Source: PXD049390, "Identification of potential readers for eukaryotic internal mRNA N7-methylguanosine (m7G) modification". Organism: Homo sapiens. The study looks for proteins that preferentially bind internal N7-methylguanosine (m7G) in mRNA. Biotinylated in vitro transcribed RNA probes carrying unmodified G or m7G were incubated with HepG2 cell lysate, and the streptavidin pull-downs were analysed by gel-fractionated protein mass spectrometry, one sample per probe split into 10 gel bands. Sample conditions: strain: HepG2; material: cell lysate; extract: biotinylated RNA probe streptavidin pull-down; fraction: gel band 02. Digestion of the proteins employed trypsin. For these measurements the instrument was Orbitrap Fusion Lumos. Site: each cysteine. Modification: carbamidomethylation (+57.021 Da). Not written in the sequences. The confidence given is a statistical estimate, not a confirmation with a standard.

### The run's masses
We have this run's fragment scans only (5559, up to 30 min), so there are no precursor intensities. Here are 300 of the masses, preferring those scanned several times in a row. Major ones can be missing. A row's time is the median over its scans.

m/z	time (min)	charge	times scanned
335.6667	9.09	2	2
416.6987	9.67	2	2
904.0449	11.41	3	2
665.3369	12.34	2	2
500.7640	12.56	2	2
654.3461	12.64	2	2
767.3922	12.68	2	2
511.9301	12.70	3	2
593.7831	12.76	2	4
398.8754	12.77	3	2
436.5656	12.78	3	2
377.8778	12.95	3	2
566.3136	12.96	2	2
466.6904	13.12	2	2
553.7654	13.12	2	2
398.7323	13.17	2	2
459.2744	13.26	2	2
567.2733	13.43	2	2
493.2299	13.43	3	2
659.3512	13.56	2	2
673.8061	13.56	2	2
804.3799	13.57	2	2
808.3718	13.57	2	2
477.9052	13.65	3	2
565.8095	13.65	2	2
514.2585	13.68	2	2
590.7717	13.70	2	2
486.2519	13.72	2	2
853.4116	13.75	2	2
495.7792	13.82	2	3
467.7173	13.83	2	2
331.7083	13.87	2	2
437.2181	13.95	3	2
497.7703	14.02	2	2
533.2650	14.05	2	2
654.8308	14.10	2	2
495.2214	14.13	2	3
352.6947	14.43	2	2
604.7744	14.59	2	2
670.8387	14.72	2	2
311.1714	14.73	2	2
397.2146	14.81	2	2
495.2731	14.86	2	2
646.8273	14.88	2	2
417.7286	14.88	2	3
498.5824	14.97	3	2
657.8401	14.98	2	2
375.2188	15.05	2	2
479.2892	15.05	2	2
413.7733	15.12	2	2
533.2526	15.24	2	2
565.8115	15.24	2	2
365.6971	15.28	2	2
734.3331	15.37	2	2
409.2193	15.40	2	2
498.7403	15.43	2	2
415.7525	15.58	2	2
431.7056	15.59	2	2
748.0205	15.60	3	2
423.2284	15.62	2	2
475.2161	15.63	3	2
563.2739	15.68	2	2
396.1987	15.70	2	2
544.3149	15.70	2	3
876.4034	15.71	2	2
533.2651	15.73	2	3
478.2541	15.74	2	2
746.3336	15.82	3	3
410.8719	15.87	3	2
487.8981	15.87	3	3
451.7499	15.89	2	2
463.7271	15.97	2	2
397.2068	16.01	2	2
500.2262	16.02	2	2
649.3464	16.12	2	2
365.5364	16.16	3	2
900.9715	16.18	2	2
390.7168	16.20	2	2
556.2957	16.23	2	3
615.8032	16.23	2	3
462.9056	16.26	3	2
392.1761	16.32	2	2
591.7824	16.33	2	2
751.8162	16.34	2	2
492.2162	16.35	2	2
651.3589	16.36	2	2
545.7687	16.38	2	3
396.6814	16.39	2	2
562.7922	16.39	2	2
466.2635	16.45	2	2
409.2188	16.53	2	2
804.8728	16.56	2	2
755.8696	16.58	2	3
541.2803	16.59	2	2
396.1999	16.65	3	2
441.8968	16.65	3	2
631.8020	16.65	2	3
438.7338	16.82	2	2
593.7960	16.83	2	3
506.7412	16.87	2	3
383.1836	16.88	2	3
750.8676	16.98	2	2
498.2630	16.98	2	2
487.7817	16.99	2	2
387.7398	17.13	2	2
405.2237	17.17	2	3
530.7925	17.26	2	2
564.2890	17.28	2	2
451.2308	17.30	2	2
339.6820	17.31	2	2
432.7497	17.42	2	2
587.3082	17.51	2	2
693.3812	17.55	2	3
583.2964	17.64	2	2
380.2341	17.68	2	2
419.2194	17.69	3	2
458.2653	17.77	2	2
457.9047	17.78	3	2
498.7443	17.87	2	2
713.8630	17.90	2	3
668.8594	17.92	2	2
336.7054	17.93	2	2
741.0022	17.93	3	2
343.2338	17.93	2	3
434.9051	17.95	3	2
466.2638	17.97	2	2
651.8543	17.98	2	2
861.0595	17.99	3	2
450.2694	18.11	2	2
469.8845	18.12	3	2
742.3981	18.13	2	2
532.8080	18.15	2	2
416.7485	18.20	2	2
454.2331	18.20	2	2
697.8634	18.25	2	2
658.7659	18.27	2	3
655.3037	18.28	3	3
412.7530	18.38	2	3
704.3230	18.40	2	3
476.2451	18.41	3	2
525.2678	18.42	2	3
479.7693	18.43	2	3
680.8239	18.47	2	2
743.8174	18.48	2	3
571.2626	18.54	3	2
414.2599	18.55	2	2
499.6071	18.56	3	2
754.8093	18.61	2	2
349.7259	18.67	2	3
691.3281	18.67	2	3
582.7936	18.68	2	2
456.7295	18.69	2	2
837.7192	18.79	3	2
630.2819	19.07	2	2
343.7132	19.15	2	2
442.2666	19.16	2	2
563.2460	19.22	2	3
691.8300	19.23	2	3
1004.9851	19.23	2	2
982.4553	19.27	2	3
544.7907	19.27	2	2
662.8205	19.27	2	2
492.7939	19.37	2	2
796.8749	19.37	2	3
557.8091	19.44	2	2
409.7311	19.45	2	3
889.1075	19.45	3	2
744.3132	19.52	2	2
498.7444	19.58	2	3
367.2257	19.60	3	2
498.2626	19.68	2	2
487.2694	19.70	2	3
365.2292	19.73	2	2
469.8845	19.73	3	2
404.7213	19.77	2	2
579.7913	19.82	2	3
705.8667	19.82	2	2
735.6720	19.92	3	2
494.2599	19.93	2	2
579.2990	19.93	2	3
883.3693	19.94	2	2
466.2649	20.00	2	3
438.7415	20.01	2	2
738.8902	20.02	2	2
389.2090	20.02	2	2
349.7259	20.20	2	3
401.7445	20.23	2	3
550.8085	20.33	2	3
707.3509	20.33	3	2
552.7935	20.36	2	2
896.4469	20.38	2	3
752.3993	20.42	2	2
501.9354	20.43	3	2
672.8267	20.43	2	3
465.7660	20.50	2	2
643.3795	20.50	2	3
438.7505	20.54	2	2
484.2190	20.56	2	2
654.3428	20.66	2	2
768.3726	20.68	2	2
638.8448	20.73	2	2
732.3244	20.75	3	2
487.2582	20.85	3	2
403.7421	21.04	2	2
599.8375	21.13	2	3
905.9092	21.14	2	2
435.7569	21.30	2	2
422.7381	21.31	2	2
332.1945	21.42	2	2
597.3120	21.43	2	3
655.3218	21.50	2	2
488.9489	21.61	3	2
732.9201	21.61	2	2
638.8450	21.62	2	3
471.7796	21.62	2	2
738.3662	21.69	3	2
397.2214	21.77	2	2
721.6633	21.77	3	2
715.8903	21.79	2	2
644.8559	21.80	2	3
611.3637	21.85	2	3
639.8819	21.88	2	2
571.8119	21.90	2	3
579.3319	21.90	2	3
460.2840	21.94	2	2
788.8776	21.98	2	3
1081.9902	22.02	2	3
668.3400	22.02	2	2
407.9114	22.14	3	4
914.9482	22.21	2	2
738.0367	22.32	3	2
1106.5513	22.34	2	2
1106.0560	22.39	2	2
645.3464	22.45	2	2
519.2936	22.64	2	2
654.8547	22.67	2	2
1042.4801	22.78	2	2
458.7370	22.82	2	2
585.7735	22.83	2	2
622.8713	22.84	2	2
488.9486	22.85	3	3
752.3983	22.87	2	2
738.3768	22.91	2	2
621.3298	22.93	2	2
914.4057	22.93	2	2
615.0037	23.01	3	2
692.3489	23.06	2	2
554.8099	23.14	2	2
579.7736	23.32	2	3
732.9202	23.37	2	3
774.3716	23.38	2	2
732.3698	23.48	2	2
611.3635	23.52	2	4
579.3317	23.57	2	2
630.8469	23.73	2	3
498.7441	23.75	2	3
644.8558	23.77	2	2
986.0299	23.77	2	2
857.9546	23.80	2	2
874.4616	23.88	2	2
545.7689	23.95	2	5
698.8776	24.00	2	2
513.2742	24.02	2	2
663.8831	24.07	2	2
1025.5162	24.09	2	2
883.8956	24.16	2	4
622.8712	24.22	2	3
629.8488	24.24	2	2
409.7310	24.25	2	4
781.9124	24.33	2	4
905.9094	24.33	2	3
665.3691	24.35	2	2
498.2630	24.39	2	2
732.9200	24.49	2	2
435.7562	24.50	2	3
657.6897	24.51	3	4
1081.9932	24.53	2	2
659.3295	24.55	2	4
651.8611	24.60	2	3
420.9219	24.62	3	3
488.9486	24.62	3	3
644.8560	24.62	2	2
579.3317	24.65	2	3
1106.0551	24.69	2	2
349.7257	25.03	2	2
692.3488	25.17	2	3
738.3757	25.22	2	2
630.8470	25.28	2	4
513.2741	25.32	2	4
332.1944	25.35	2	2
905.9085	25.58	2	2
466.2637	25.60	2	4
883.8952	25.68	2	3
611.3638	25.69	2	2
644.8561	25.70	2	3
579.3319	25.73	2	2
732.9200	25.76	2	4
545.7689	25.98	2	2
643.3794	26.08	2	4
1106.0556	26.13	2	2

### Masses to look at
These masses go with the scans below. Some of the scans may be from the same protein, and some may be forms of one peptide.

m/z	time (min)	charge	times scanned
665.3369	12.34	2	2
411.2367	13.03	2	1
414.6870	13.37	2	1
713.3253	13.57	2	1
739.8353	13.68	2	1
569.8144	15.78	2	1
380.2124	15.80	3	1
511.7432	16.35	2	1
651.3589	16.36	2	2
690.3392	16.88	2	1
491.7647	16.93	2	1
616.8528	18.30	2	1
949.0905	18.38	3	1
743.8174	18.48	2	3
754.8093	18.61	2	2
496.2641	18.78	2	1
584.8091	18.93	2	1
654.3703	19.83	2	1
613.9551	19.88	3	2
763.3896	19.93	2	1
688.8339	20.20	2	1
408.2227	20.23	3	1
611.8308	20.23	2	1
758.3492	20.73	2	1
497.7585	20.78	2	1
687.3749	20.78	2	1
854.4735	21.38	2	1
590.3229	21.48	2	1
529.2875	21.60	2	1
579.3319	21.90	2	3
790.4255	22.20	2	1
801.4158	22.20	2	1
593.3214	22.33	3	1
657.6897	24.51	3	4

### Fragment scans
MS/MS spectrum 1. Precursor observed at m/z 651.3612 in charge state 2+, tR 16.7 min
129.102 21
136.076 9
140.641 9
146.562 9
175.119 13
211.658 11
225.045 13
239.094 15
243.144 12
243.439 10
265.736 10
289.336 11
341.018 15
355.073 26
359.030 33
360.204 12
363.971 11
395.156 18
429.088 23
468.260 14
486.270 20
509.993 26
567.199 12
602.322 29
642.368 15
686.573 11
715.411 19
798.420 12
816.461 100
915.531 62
Peptide call: GSNKVTLLEANR
Probability: 0.99
Other candidates: none close
Source protein: Formin-like protein 2 (FMNL2, Q96PY5)
Fragment ions:
175.119 y1
360.204 y3
602.322 y5
715.411 y6
816.461 y7
915.531 y8
486.270 b5
468.260 b5-H2O
642.368 p-H2O++
243.144 NK internal

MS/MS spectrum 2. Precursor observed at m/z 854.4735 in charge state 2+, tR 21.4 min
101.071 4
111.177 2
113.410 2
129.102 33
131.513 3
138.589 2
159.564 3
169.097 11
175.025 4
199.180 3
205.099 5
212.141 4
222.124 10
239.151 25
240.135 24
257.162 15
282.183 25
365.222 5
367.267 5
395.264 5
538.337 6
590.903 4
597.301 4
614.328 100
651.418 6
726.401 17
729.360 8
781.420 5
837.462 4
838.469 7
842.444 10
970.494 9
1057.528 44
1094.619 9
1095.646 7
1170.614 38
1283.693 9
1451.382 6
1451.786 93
Peptide call: KQPAIISQLDPVNER
Probability: 0.99
Other candidates: none close
Source protein: ATP-dependent RNA helicase A (DHX9, Q08211)
Fragment ions:
614.328 y5
729.360 y6
842.444 y7
970.494 y8
1057.528 y9
1170.614 y10
1283.693 y11
1451.786 y13
726.401 y13++
257.162 b2
538.337 b5
651.418 b6
1094.619 b10
597.301 y5-NH3
781.420 y14-H2O++
239.151 b2-H2O
240.135 b2-NH3
169.097 PA internal
282.183 PAI internal
395.264 PAII internal
101.071 imm Q

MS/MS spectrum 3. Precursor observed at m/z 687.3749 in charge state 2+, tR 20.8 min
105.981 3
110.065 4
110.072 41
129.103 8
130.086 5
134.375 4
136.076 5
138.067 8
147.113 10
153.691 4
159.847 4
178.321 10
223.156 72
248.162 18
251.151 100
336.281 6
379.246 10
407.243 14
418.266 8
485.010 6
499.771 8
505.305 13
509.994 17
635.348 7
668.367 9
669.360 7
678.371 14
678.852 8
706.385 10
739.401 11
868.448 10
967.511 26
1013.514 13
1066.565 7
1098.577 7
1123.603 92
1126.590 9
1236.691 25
Peptide call: HLGVVEAYSGLTK
Probability: 0.99
Other candidates: none close
Source protein: ATP-dependent RNA helicase A (DHX9, Q08211)
Fragment ions:
147.113 y1
248.162 y2
418.266 y4
505.305 y5
668.367 y6
739.401 y7
868.448 y8
967.511 y9
1066.565 y10
1123.603 y11
1236.691 y12
251.151 b2
407.243 b4
635.348 b6
706.385 b7
1013.514 b10
1126.590 b11
129.103 y1-H2O
130.086 y1-NH3
223.156 a2
379.246 a4
678.371 p-H2O++
678.852 p-NH3++
110.072 imm H
136.076 imm Y

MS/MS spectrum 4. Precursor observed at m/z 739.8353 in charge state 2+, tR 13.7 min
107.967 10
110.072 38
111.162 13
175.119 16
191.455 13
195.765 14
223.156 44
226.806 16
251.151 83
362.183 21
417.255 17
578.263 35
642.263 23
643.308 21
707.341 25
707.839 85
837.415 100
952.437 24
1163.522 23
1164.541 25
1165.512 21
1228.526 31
Peptide call: HLEM[Oxidation]N[Deamidated]PHFGSHR
Probability: 0.70
Other candidates: none close
Source protein: ATP-dependent RNA helicase A (DHX9, Q08211), if the peptide is right
Fragment ions:
175.119 y1
837.415 y7
952.437 y8
1228.526 y10
251.151 b2
642.263 b5
362.183 b3-H2O
223.156 a2
707.839 p-CH4SO++
110.072 imm H

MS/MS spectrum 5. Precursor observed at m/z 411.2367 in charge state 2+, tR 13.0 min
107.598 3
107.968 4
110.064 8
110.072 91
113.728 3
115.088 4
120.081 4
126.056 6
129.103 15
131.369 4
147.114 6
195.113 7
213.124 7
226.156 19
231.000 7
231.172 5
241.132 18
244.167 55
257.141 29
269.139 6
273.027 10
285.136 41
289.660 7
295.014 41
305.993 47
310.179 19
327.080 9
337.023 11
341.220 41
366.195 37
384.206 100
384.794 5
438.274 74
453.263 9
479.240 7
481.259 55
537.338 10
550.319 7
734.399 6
Peptide call: HFVPPPK
Probability: 0.95
Other candidates: none close
Source protein: ATP-dependent RNA helicase A (DHX9, Q08211)
Fragment ions:
147.114 y1
244.167 y2
341.220 y3
438.274 y4
537.338 y5
285.136 b2
384.206 b3
481.259 b4
241.132 b4++
289.660 b5++
129.103 y1-H2O
226.156 y2-H2O
366.195 b3-H2O
257.141 a2
453.263 a4
195.113 PP internal
110.072 imm H
120.081 imm F

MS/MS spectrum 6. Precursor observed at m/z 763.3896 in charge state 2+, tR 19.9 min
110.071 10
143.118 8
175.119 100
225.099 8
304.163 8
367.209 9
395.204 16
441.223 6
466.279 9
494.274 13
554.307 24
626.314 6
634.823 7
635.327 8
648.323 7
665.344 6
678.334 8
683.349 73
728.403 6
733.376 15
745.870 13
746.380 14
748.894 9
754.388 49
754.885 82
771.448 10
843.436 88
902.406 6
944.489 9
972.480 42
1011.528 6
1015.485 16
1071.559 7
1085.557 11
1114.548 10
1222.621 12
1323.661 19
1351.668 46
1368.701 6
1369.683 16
Peptide call: GISHVIVDEIHER plus a sodium ion in place of a proton (+21.982 Da), site not determined
Probability: 0.90
Other candidates: none close
Source protein: ATP-dependent RNA helicase A (DHX9, Q08211)
Fragment ions:
175.119 y1
304.163 y2
441.223 y3
554.307 y4
683.349 y5
634.823 y10++
678.334 y11++
395.204 b4
494.274 b5
843.436 b8
972.480 b9
1085.557 b10
1222.621 b11
1351.668 b12
665.344 y5-H2O
902.406 y7-NH3
1015.485 y8-NH3
1114.548 y9-NH3
626.314 y10-NH3++
143.118 a2
367.209 a4
466.279 a5
944.489 a9
754.388 p-H2O++
754.885 p-NH3++
225.099 SH internal
110.071 imm H
635.327 y10++ isotope

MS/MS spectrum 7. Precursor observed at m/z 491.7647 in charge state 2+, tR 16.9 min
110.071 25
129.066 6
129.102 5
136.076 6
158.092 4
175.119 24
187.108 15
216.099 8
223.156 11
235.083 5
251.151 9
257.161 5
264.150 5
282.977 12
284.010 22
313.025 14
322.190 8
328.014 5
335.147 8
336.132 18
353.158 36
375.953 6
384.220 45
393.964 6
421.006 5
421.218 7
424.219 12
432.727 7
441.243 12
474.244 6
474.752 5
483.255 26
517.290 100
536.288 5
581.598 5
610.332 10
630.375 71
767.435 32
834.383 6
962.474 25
Peptide call: TNHIGWVR
Probability: 0.99
Other candidates: none close
Source protein: Formin-like protein 2 (FMNL2, Q96PY5) (or a close relative)
Fragment ions:
175.119 y1
517.290 y4
630.375 y5
767.435 y6
384.220 y6++
441.243 y7++
216.099 b2
353.158 b3
158.092 y1-NH3
257.161 y2-NH3
432.727 y7-NH3++
335.147 b3-H2O
336.132 b3-NH3
483.255 p-NH3++
223.156 HI-CO internal
251.151 HI internal
110.071 imm H

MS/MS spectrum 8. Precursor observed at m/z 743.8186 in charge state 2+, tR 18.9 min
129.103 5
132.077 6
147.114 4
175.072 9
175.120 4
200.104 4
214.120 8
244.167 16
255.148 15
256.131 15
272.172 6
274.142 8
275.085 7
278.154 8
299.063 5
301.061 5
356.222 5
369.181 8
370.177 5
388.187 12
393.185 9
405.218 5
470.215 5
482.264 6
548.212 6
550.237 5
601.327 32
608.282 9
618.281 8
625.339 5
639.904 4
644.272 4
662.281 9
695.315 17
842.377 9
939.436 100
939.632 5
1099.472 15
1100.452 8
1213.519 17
Peptide call: SSVNCPFSSQDMK
Probability: 0.99
Other candidates: none close
Source protein: ATP-dependent RNA helicase A (DHX9, Q08211)
Fragment ions:
147.114 y1
278.154 y2
393.185 y3
608.282 y5
695.315 y6
842.377 y7
939.436 y8
470.215 y8++
1099.472 y9
550.237 y9++
1213.519 y10
175.072 b2
274.142 b3
388.187 b4
548.212 b5
129.103 y1-H2O
256.131 b3-H2O
370.177 b4-H2O
214.120 VN internal
275.085 NC internal
662.281 PFSSQD internal

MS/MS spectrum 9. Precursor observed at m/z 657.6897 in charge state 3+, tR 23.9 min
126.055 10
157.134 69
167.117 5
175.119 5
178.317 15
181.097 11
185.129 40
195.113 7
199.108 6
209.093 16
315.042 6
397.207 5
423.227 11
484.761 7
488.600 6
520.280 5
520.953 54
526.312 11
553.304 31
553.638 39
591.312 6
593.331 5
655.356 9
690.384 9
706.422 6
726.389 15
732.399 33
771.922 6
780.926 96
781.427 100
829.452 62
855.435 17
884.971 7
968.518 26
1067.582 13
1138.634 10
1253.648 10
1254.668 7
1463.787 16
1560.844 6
Peptide call: AIEPPPLDAVIEAEHTLR
Probability: 0.99
Other candidates: none close
Source protein: ATP-dependent RNA helicase A (DHX9, Q08211)
Fragment ions:
175.119 y1
526.312 y4
655.356 y5
726.389 y6
855.435 y7
968.518 y8
484.761 y8++
1067.582 y9
1138.634 y10
1253.648 y11
1463.787 y13
732.399 y13++
1560.844 y14
780.926 y14++
829.452 y15++
553.304 y15+++
185.129 b2
771.922 y14-H2O++
884.971 y16-H2O++
167.117 b2-H2O
157.134 a2
195.113 PP internal
397.207 PLDA internal
423.227 PPLD internal
520.280 PPPLD internal
591.312 PPPLDA internal
593.331 PPLDAV internal
553.638 y15+++ isotope
781.427 y14++ isotope

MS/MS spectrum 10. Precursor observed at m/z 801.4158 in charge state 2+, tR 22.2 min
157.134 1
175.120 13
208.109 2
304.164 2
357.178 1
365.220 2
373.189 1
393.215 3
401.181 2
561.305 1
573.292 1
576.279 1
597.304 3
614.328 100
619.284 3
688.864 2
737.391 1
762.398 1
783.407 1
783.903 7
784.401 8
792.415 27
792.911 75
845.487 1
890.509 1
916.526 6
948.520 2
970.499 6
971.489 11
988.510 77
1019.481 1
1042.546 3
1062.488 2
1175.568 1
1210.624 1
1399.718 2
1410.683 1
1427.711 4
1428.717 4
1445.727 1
Peptide call: QPAIISQLDPVNER plus a sodium ion in place of a proton (+21.982 Da), site not determined
Probability: 0.40
Other candidates: none close
Source protein: ATP-dependent RNA helicase A (DHX9, Q08211), if the peptide is right
Fragment ions:
175.120 y1
304.164 y2
614.328 y5
688.864 y12++
737.391 y13++
988.510 b9
1427.711 b13
401.181 y3-NH3
597.304 y5-NH3
1062.488 y9-NH3
1175.568 y10-NH3
208.109 b2-H2O
393.215 b4-NH3
970.499 b9-H2O
971.489 b9-NH3
1410.683 b13-NH3
1399.718 a13
792.415 p-H2O++
792.911 p-NH3++
1428.717 b13 isotope

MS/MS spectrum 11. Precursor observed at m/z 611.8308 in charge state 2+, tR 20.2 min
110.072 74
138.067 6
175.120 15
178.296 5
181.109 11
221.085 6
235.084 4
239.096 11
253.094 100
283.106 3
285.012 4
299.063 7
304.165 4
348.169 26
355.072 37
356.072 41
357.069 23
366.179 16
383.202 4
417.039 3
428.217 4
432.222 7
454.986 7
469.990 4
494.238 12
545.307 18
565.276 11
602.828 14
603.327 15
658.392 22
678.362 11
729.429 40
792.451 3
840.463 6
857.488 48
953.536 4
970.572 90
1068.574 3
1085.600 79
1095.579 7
Peptide call: HDLQAILQER
Probability: 0.99
Other candidates: none close
Source protein: ATP-dependent RNA helicase A (DHX9, Q08211)
Fragment ions:
175.120 y1
304.165 y2
432.222 y3
545.307 y4
658.392 y5
729.429 y6
857.488 y7
970.572 y8
1085.600 y9
253.094 b2
366.179 b3
494.238 b4
565.276 b5
678.362 b6
840.463 y7-NH3
1068.574 y9-NH3
235.084 b2-H2O
348.169 b3-H2O
602.828 p-H2O++
428.217 DLQA internal
110.072 imm H
603.327 p-H2O++ isotope

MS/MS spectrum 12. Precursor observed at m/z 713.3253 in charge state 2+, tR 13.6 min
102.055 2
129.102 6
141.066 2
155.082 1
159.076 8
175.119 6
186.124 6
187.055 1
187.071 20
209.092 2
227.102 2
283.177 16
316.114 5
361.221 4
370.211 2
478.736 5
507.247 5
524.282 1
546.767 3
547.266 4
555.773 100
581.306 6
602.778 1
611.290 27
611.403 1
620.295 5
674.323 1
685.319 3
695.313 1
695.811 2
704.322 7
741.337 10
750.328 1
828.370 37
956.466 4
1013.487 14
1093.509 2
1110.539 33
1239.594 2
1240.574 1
Peptide call: GEEPGKSCGYSVR
Probability: 0.99
Other candidates: none close
Source protein: ATP-dependent RNA helicase A (DHX9, Q08211)
Fragment ions:
175.119 y1
361.221 y3
524.282 y4
581.306 y5
741.337 y6
828.370 y7
956.466 y8
478.736 y8++
1013.487 y9
507.247 y9++
1110.539 y10
555.773 y10++
1239.594 y11
620.295 y11++
187.071 b2
316.114 b3
685.319 b7
1093.509 y10-NH3
546.767 y10-H2O++
611.290 y11-H2O++
159.076 a2
704.322 p-H2O++
155.082 PG internal
186.124 GK internal
209.092 EP-H2O internal
227.102 EP internal
283.177 PGK internal
370.211 PGKS internal
102.055 imm E
547.266 y10-H2O++ isotope

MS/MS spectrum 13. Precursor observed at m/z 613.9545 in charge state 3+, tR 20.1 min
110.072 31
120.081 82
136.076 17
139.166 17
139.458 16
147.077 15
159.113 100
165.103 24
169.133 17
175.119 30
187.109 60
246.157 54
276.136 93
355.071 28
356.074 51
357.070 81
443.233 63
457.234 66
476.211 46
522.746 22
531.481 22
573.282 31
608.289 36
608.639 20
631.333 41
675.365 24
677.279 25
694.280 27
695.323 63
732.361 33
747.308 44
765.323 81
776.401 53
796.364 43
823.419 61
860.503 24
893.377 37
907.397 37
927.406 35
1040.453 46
Peptide call: FERLETHMTPEM[Oxidation]FR
Probability: 0.90
Other candidates: none close
Source protein: ATP-dependent RNA helicase A (DHX9, Q08211)
Fragment ions:
175.119 y1
695.323 y5
796.364 y6
927.406 y7
776.401 b6
457.234 b7++
522.746 b8++
573.282 b9++
608.289 p-NH3+++
110.072 imm H
120.081 imm F

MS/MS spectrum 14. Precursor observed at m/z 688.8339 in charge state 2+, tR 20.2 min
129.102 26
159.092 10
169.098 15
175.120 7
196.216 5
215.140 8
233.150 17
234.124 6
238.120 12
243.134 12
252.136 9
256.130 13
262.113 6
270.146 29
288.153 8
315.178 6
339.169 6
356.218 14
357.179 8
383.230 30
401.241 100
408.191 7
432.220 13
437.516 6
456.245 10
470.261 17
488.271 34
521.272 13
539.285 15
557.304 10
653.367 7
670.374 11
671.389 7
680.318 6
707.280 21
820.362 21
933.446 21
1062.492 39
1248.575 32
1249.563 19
Peptide call: KWELICDQER
Probability: 0.99
Other candidates: none close
Source protein: Formin-like protein 2 (FMNL2, Q96PY5) (or a close relative)
Fragment ions:
175.120 y1
432.220 y3
707.280 y5
820.362 y6
933.446 y7
1062.492 y8
1248.575 y9
315.178 b2
557.304 b4
653.367 b5-NH3
680.318 p-NH3++
356.218 ELI internal
159.092 imm W

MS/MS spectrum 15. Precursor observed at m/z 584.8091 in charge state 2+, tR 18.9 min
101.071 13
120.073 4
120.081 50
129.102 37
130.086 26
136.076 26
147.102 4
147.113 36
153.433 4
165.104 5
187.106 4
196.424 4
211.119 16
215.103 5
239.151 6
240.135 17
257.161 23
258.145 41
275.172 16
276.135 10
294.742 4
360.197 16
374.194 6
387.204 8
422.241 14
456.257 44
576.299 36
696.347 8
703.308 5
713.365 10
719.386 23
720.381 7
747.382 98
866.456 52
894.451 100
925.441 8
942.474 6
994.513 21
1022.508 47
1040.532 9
Peptide call: ARLN[Deamidated]QYFQK
Probability: 0.99
Other candidates: none close
Source protein: ATP-dependent RNA helicase A (DHX9, Q08211)
Fragment ions:
147.113 y1
275.172 y2
422.241 y3
713.365 y5
456.257 b4
747.382 b6
374.194 b6++
894.451 b7
1022.508 b8
129.102 y1-H2O
130.086 y1-NH3
257.161 y2-H2O
258.145 y2-NH3
211.119 b2-NH3
719.386 a6
866.456 a7
994.513 a8
576.299 p-NH3++
276.135 FQ internal
101.071 imm Q
120.081 imm F
136.076 imm Y

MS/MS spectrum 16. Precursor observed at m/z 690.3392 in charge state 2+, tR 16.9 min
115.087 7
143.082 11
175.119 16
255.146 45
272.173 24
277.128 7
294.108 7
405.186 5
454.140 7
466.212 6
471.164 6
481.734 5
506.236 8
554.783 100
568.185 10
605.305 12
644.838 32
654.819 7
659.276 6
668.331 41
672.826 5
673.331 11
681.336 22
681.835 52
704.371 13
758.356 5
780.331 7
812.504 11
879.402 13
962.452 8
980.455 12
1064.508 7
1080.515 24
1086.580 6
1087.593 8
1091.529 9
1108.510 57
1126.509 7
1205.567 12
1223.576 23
Peptide call: AAECNIVVTQPR with a sodium ion in place of a proton (+21.982 Da) (unlocalised)
Probability: 0.90
Other candidates: none close
Source protein: ATP-dependent RNA helicase A (DHX9, Q08211)
Fragment ions:
175.119 y1
272.173 y2
812.504 y7
1086.580 y9
654.819 y11++
143.082 b2
294.108 b3
454.140 b4
568.185 b5
780.331 b7
879.402 b8
980.455 b9
1108.510 b10
1205.567 b11
255.146 y2-NH3
962.452 b9-H2O
115.087 a2
1080.515 a10
681.336 p-H2O++
681.835 p-NH3++
1087.593 y9 isotope

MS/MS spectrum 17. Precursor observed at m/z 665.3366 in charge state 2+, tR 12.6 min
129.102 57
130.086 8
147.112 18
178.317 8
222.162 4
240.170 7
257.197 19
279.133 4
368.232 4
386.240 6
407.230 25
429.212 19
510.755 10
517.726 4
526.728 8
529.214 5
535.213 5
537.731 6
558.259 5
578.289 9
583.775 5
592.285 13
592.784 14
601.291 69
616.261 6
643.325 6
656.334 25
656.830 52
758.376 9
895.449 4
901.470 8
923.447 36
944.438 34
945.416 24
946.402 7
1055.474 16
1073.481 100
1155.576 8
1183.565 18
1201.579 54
Peptide call: KKEGETVEPYK with a sodium ion in place of a proton (+21.982 Da) (unlocalised)
Probability: 0.90
Other candidates: none close
Source protein: ATP-dependent RNA helicase A (DHX9, Q08211)
Fragment ions:
147.112 y1
407.230 y3
558.259 y4
758.376 y6
944.438 y8
1073.481 y9
1201.579 y10
601.291 y10++
257.197 b2
386.240 b3
923.447 b8
510.755 b9++
1183.565 b10
592.285 b10++
129.102 y1-H2O
130.086 y1-NH3
1055.474 y9-H2O
592.784 y10-NH3++
240.170 b2-NH3
368.232 b3-H2O
583.775 b10-NH3++
895.449 a8
1155.576 a10
656.334 p-H2O++
656.830 p-NH3++

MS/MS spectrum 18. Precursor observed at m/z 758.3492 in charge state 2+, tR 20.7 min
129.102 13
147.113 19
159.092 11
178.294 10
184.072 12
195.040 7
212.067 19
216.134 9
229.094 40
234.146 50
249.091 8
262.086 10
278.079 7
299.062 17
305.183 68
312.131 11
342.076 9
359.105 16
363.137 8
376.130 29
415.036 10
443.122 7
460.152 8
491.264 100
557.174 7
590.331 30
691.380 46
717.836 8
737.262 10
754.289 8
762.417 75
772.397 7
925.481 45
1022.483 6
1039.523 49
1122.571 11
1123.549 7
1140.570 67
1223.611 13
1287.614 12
Peptide call: NNM[Oxidation]TNYATVWASK
Probability: 0.99
Other candidates: none close
Source protein: ATP-dependent RNA helicase A (DHX9, Q08211)
Fragment ions:
147.113 y1
234.146 y2
305.183 y3
491.264 y4
590.331 y5
691.380 y6
762.417 y7
925.481 y8
1039.523 y9
1140.570 y10
1287.614 y11
229.094 b2
376.130 b3
754.289 b6
129.102 y1-H2O
216.134 y2-H2O
1122.571 y10-H2O
1123.549 y10-NH3
1223.611 y11-CH4SO
212.067 b2-NH3
312.131 b3-CH4SO
359.105 b3-NH3
460.152 b4-NH3
737.262 b6-NH3
249.091 M[Oxidation]T internal
262.086 NM[Oxidation] internal
363.137 NM[Oxidation]T internal
159.092 imm W

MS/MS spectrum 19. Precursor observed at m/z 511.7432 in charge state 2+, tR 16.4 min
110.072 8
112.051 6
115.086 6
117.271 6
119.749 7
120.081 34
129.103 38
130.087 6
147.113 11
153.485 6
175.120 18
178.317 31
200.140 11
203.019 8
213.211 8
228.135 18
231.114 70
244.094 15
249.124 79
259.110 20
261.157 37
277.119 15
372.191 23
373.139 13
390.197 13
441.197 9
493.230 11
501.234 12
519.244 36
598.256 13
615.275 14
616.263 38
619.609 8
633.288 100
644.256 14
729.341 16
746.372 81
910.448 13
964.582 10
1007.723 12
Peptide call: EFLNEENK
Probability: 0.99
Other candidates: none close
Source protein: Formin-like protein 2 (FMNL2, Q96PY5)
Fragment ions:
147.113 y1
261.157 y2
519.244 y4
746.372 y6
277.119 b2
390.197 b3
633.288 b5
129.103 y1-H2O
130.087 y1-NH3
501.234 y4-H2O
729.341 y6-NH3
259.110 b2-H2O
372.191 b3-H2O
615.275 b5-H2O
616.263 b5-NH3
249.124 a2
200.140 LN-CO internal
228.135 LN internal
244.094 NE internal
373.139 NEE internal
120.081 imm F

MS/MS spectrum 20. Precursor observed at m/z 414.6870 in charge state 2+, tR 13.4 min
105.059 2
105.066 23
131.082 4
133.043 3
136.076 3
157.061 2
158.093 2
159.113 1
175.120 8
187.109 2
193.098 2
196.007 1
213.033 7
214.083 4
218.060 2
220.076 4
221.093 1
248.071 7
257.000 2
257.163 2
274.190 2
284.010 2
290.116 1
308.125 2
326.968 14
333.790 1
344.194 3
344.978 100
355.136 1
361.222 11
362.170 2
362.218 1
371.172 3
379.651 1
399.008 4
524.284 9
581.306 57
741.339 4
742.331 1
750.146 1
Relative to scan 12, the neutral mass is about 597.28 Da lighter. The peaks in common include that scan's y1, y3, y4, y5 and y6.
Peptide call: SCGYSVR
Probability: 0.99
Other candidates: none close
Source protein: ATP-dependent RNA helicase A (DHX9, Q08211)
Fragment ions:
175.120 y1
274.190 y2
361.222 y3
524.284 y4
581.306 y5
741.339 y6
371.172 y6++
248.071 b2
158.093 y1-NH3
257.163 y2-NH3
344.194 y3-NH3
362.170 y6-H2O++
220.076 a2
290.116 GYS-H2O internal
308.125 GYS internal
133.043 imm C(cam)
136.076 imm Y

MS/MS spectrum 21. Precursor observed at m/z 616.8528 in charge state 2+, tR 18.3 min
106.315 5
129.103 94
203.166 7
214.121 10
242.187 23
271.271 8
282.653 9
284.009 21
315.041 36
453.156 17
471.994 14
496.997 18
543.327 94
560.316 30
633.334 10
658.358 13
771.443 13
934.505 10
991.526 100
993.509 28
Peptide call: LKGYLDPAVTR
Probability: 0.99
Other candidates: none close
Source protein: Formin-like protein 2 (FMNL2, Q96PY5)
Fragment ions:
543.327 y5
658.358 y6
771.443 y7
934.505 y8
991.526 y9
560.316 y10++
242.187 b2

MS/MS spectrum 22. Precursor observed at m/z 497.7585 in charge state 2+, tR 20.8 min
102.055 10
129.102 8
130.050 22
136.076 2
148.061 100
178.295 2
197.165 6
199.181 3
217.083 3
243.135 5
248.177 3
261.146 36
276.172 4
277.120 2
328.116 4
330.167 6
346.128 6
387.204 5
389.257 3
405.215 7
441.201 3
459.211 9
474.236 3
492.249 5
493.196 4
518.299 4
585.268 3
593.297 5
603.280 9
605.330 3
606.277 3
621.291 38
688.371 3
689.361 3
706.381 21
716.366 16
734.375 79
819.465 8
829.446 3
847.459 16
Peptide call: KFESEILE
Probability: 0.99
Other candidates: none close
Source protein: ATP-dependent RNA helicase A (DHX9, Q08211)
Fragment ions:
148.061 y1
261.146 y2
276.172 b2
405.215 b3
492.249 b4
621.291 b5
734.375 b6
847.459 b7
130.050 y1-H2O
243.135 y2-H2O
387.204 b3-H2O
474.236 b4-H2O
603.280 b5-H2O
716.366 b6-H2O
829.446 b7-H2O
248.177 a2
593.297 a5
706.381 a6
819.465 a7
217.083 ES internal
277.120 FE internal
328.116 ESE-H2O internal
330.167 SEI internal
346.128 ESE internal
459.211 ESEI internal
493.196 FESE internal
102.055 imm E

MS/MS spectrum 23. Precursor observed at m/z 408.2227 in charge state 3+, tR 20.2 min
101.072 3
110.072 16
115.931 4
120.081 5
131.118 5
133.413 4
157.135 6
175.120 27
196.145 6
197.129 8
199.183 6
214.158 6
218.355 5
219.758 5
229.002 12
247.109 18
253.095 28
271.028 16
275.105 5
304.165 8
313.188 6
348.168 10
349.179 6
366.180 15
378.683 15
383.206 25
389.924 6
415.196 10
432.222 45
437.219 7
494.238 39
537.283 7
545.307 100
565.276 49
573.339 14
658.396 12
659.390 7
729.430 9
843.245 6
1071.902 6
The same neutral mass as scan 11, in a different charge state and at about the same time. Shared peaks include scan 11's b4, b5, y1, y2, y3, y4, y5 and y6.
Peptide call: HDLQAILQER
Probability: 0.99
Other candidates: none close
Source protein: ATP-dependent RNA helicase A (DHX9, Q08211)
Fragment ions:
175.120 y1
304.165 y2
432.222 y3
545.307 y4
658.396 y5
729.430 y6
253.095 b2
366.180 b3
494.238 b4
565.276 b5
415.196 y3-NH3
348.168 b3-H2O
537.283 a5
313.188 LQA internal
101.072 imm Q
110.072 imm H

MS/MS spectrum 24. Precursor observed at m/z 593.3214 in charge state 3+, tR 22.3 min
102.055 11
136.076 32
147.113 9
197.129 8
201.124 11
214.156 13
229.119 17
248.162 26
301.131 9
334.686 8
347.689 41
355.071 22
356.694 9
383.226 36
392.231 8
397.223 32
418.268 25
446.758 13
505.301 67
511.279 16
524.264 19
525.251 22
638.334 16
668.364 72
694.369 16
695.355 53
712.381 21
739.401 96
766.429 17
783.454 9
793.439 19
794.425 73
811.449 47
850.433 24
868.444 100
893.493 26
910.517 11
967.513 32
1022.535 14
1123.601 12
Relative to scan 3, this peptide measures about 404.21 Da heavier. Shared peaks include that scan's y2, y4, y5, y6, y7, y8, y9 and y11. Moved by the same mass: scan 3's b4 to 811.449 (b7 here).
Peptide call: QLYHLGVVEAYSGLTK
Probability: 0.99
Other candidates: none close
Source protein: ATP-dependent RNA helicase A (DHX9, Q08211)
Fragment ions:
147.113 y1
248.162 y2
418.268 y4
505.301 y5
668.364 y6
334.686 y6++
739.401 y7
868.444 y8
967.513 y9
1123.601 y11
712.381 b6
356.694 b6++
811.449 b7
910.517 b8
201.124 y4-NH3++
850.433 y8-H2O
524.264 b4-H2O
525.251 b4-NH3
638.334 b5-NH3
694.369 b6-H2O
695.355 b6-NH3
347.689 b6-H2O++
793.439 b7-H2O
794.425 b7-NH3
397.223 b7-H2O++
893.493 b8-NH3
446.758 b8-H2O++
1022.535 b9-NH3
511.279 b9-H2O++
214.156 a2
783.454 a7
229.119 VE internal
301.131 YH internal
102.055 imm E
136.076 imm Y

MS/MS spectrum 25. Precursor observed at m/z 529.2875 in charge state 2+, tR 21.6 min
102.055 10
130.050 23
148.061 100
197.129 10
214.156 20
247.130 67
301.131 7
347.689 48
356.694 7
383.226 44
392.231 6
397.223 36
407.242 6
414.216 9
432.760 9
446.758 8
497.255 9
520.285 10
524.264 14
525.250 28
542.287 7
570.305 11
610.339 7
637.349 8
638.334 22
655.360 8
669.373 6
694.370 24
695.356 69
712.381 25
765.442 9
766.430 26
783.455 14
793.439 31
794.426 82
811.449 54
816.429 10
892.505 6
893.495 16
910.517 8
Compared with scan 24, the neutral mass is about 720.38 Da lighter. The peaks in common include scan 24's b6, b6++, b7 and b8. Moved by the same mass: that scan's y8 to 148.061 (y1 here), y9 to 247.130 (y2 here).
Peptide call: QLYHLGVVE
Probability: 0.99
Other candidates: none close
Source protein: ATP-dependent RNA helicase A (DHX9, Q08211)
Fragment ions:
148.061 y1
247.130 y2
816.429 y7
655.360 b5
712.381 b6
356.694 b6++
811.449 b7
910.517 b8
130.050 y1-H2O
524.264 b4-H2O
525.250 b4-NH3
637.349 b5-H2O
638.334 b5-NH3
694.370 b6-H2O
695.356 b6-NH3
347.689 b6-H2O++
793.439 b7-H2O
794.426 b7-NH3
397.223 b7-H2O++
892.505 b8-H2O
893.495 b8-NH3
446.758 b8-H2O++
214.156 a2
783.455 a7
520.285 p-H2O++
301.131 YH internal
407.242 HLGV internal
414.216 LYH internal
102.055 imm E

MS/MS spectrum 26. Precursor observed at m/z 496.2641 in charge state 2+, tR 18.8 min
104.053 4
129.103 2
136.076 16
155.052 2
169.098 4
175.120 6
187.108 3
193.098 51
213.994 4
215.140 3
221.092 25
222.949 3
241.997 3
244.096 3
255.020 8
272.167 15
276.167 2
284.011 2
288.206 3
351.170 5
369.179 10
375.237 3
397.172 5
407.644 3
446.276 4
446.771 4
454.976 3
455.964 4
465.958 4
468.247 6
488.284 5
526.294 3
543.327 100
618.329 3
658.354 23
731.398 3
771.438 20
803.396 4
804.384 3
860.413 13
Compared with scan 21, the neutral mass is about 241.18 Da lighter. The peaks in common include that scan's y5, y6 and y7.
Peptide call: GYLDPAVTR
Probability: 0.99
Other candidates: none close
Source protein: Formin-like protein 2 (FMNL2, Q96PY5)
Fragment ions:
175.120 y1
276.167 y2
375.237 y3
446.276 y4
543.327 y5
272.167 y5++
658.354 y6
771.438 y7
221.092 b2
193.098 a2
169.098 PA internal
136.076 imm Y

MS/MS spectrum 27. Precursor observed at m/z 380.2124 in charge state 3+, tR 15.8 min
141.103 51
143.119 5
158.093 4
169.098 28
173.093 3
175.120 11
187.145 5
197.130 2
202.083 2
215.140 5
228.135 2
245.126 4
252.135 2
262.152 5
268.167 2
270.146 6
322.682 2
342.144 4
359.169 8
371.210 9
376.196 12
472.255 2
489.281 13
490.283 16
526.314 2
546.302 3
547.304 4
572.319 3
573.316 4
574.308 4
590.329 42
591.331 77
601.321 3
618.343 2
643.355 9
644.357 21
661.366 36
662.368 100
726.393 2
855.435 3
Relative to scan 9, the neutral mass is about 832.43 Da lighter. Recurring here: that scan's y1, y4, y6 and y7.
Peptide call: AVIEAEHTLR
Probability: 0.60
Other candidates: none close
Source protein: ATP-dependent RNA helicase A (DHX9, Q08211), if the peptide is right
Fragment ions:
175.120 y1
526.314 y4
726.393 y6
855.435 y7
158.093 y1-NH3
143.119 a2

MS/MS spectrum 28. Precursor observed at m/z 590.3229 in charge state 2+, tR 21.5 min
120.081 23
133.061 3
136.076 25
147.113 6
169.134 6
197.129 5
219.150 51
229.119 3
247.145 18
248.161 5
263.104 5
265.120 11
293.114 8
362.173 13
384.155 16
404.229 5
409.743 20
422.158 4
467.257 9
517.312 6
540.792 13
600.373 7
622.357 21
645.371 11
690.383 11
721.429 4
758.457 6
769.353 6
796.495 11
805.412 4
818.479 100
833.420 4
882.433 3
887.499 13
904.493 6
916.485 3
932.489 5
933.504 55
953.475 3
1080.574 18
Peptide call: unassigned

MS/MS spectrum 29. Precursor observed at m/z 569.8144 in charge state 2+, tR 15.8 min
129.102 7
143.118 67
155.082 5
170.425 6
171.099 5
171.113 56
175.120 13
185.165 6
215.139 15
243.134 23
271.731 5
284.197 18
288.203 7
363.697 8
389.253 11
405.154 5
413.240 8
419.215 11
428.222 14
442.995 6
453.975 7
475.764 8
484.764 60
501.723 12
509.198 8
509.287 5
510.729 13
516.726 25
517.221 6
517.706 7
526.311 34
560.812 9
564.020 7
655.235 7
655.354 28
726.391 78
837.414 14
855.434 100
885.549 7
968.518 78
Relative to scan 9, the neutral mass is about 832.43 Da lighter. Recurring here: that scan's y1, y4, y5, y6, y7, y8 and y8++.
Peptide call: AVIEAEHTLR
Probability: 0.99
Other candidates: none close
Source protein: ATP-dependent RNA helicase A (DHX9, Q08211)
Fragment ions:
175.120 y1
288.203 y2
389.253 y3
526.311 y4
655.354 y5
726.391 y6
363.697 y6++
855.434 y7
428.222 y7++
968.518 y8
484.764 y8++
171.113 b2
284.197 b3
413.240 b4
509.287 y4-NH3
419.215 y7-H2O++
143.118 a2
560.812 p-H2O++
215.139 TL internal
243.134 IE internal

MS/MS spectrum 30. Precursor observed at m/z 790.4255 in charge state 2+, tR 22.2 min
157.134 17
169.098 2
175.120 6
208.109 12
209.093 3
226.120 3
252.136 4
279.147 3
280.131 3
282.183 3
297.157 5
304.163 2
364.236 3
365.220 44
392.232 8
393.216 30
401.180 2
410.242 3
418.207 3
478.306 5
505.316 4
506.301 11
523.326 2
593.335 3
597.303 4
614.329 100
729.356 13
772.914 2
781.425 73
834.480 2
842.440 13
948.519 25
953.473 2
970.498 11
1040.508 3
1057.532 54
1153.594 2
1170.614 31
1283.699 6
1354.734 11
Relative to scan 2, the neutral mass is about 128.10 Da lighter. Recurring here: scan 2's y5, y6, y7, y8, y9, y10 and y11. Moved by the same mass: scan 2's b5 to 410.242 (b4 here), b6 to 523.326 (b5 here).
Peptide call: QPAIISQLDPVNER
Probability: 0.99
Other candidates: none close
Source protein: ATP-dependent RNA helicase A (DHX9, Q08211)
Fragment ions:
175.120 y1
304.163 y2
418.207 y3
614.329 y5
729.356 y6
842.440 y7
970.498 y8
1057.532 y9
1170.614 y10
1283.699 y11
1354.734 y12
226.120 b2
297.157 b3
410.242 b4
523.326 b5
401.180 y3-NH3
597.303 y5-NH3
953.473 y8-NH3
1040.508 y9-NH3
1153.594 y10-NH3
208.109 b2-H2O
209.093 b2-NH3
279.147 b3-H2O
280.131 b3-NH3
392.232 b4-H2O
393.216 b4-NH3
505.316 b5-H2O
506.301 b5-NH3
593.335 b6-NH3
834.480 b8-NH3
948.519 b9-H2O
781.425 p-H2O++
169.098 PA internal
282.183 PAI internal

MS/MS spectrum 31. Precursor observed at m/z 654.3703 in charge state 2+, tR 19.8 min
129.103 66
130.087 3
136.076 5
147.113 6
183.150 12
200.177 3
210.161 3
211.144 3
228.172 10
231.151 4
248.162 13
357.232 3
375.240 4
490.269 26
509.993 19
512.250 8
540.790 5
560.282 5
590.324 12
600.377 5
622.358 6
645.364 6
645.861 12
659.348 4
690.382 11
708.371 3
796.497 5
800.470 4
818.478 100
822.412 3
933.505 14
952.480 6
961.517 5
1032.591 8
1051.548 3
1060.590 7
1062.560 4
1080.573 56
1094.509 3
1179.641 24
Peptide call: KVFDPVPVGVTK with a sodium ion in place of a proton (+21.982 Da); the site is not settled
Probability: 0.90
Other candidates: none close
Source protein: ATP-dependent RNA helicase A (DHX9, Q08211)
Fragment ions:
147.113 y1
248.162 y2
600.377 y6
796.497 y8
933.505 y9
1080.573 y10
540.790 y10++
1179.641 y11
590.324 y11++
228.172 b2
375.240 b3
512.250 b4
708.371 b6
961.517 b9
1060.590 b10
129.103 y1-H2O
130.087 y1-NH3
1062.560 y10-H2O
210.161 b2-H2O
211.144 b2-NH3
357.232 b3-H2O
200.177 a2
1032.591 a10
645.364 p-H2O++
645.861 p-NH3++

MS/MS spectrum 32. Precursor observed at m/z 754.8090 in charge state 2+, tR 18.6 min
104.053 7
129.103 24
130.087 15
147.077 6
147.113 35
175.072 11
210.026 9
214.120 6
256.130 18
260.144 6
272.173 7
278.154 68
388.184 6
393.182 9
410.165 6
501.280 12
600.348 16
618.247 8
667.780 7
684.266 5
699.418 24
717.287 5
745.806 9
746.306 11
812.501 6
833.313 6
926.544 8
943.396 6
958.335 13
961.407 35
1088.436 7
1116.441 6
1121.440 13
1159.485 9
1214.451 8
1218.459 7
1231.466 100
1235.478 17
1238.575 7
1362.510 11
Peptide call: no peptide assigned

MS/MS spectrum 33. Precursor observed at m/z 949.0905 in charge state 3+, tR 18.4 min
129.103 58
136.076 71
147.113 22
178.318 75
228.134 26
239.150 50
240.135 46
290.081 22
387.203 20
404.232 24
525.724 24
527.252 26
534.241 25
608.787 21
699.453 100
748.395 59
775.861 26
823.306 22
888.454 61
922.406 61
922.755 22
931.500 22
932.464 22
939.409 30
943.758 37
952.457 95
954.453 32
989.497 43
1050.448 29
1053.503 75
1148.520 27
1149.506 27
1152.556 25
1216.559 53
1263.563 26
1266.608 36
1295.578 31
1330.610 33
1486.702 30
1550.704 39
Peptide call: QKFM[Oxidation]CEVQVEGYNYTGM[Oxidation]GNSTNKK
Probability: 0.90
Other candidates: none close
Source protein: ATP-dependent RNA helicase A (DHX9, Q08211)
Fragment ions:
147.113 y1
748.395 y7
952.457 y9
1053.503 y10
527.252 y10++
1216.559 y11
608.787 y11++
1330.610 y12
1550.704 y14
775.861 y14++
404.232 b3
939.409 b7
534.241 b8++
1295.578 b10
129.103 y1-H2O
888.454 y9-CH4SO
1266.608 y12-CH4SO
1486.702 y14-CH4SO
239.150 b2-H2O
240.135 b2-NH3
387.203 b3-NH3
823.306 b6-NH3
1050.448 b8-NH3
525.724 b8-NH3++
1148.520 b9-H2O
1149.506 b9-NH3
228.134 VQ internal
290.081 CE internal
136.076 imm Y

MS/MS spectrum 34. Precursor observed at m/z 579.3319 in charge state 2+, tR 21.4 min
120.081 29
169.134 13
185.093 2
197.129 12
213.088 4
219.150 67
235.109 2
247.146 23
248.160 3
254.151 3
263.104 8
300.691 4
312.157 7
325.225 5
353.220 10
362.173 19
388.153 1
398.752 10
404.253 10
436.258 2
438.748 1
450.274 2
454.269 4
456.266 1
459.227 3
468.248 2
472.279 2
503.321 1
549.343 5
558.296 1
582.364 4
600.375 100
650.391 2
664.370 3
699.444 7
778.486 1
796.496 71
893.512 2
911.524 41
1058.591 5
Against scan 31, the neutral mass is about 150.08 Da lighter. Recurring here: scan 31's y2, y6 and y8. Shifted by that mass: scan 31's b4 to 362.173 (b3 here), b6 to 558.296 (b5 here).
Peptide call: VFDPVPVGVTK
Probability: 0.99
Other candidates: none close
Source protein: ATP-dependent RNA helicase A (DHX9, Q08211)
Fragment ions:
248.160 y2
404.253 y4
503.321 y5
600.375 y6
300.691 y6++
699.444 y7
796.496 y8
398.752 y8++
911.524 y9
456.266 y9++
1058.591 y10
247.146 b2
362.173 b3
459.227 b4
558.296 b5
582.364 y6-H2O
778.486 y8-H2O
893.512 y9-H2O
219.150 a2
169.134 PV-CO internal
185.093 DP-CO internal
197.129 PV internal
213.088 DP internal
235.109 FD-CO internal
254.151 PVG internal
263.104 FD internal
312.157 DPV internal
353.220 VPVG internal
450.274 PVPVG internal
454.269 PVGVT internal
549.343 PVPVGV internal
120.081 imm F

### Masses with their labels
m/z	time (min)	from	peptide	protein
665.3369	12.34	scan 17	KKEGETVEPYK and a sodium ion in place of a proton (+21.982 Da), position not fixed by the fragments	DHX9
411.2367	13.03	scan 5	HFVPPPK	DHX9
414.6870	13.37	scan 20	SCGYSVR	DHX9
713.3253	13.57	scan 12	GEEPGKSCGYSVR	DHX9
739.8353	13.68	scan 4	HLEM[Oxidation]N[Deamidated]PHFGSHR (uncertain)	DHX9, if the peptide is right
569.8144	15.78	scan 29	AVIEAEHTLR	DHX9
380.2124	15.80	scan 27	AVIEAEHTLR (uncertain)	DHX9, if the peptide is right
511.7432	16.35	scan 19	EFLNEENK	FMNL2
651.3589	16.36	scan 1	GSNKVTLLEANR	FMNL2
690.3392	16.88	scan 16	AAECNIVVTQPR + a sodium ion in place of a proton (+21.982 Da) (site open)	DHX9
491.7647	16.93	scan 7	TNHIGWVR	FMNL2 (or a close relative)
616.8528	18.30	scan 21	LKGYLDPAVTR	FMNL2
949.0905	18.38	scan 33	QKFM[Oxidation]CEVQVEGYNYTGM[Oxidation]GNSTNKK	DHX9
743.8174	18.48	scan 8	SSVNCPFSSQDMK	DHX9
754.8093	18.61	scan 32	not assigned	-
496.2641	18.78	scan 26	GYLDPAVTR	FMNL2
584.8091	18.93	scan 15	ARLN[Deamidated]QYFQK	DHX9
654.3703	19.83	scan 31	KVFDPVPVGVTK and a sodium ion in place of a proton (+21.982 Da), position not fixed by the fragments	DHX9
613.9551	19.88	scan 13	FERLETHMTPEM[Oxidation]FR	DHX9
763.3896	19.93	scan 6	GISHVIVDEIHER and a sodium ion in place of a proton (+21.982 Da), position not fixed by the fragments	DHX9
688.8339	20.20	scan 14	KWELICDQER	FMNL2 (or a close relative)
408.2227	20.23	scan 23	HDLQAILQER	DHX9
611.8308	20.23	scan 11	HDLQAILQER	DHX9
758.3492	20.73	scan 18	NNM[Oxidation]TNYATVWASK	DHX9
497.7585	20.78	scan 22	KFESEILE	DHX9
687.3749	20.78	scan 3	HLGVVEAYSGLTK	DHX9
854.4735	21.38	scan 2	KQPAIISQLDPVNER	DHX9
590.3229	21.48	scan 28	not assigned	-
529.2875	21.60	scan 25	QLYHLGVVE	DHX9
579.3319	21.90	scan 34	VFDPVPVGVTK	DHX9
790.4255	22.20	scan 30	QPAIISQLDPVNER	DHX9
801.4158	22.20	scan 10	QPAIISQLDPVNER + a sodium ion in place of a proton (+21.982 Da) (site open) (only a guess)	DHX9, if the peptide is right
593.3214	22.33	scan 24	QLYHLGVVEAYSGLTK	DHX9
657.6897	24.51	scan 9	AIEPPPLDAVIEAEHTLR	DHX9

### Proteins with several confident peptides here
- Scans 1, 7, 14, 19, 21 and 26: 6 peptides of Formin-like protein 2 (FMNL2, Q96PY5). These scans cover residues 60-69, 83-93, 116-131 and 687-698 of its 1086 residues. 2 of the peptides could also come from a close relative.
- Scans 2, 3, 5, 6, 8, 9, 11, 12, 13, 15, 16, 17, 18, 20, 22, 23, 24, 25, 29, 30, 31, 33 and 34: 22 peptides of ATP-dependent RNA helicase A (DHX9, Q08211). These scans cover residues 32-55, 183-191, 249-275, 376-385, 392-399, 435-446, 462-474, 504-516, 583-589, 697-708, 743-755, 782-795, 820-837, 1025-1037 and 1116-1130 of its 1270 residues. Scans 4, 10 and 27 may belong here too.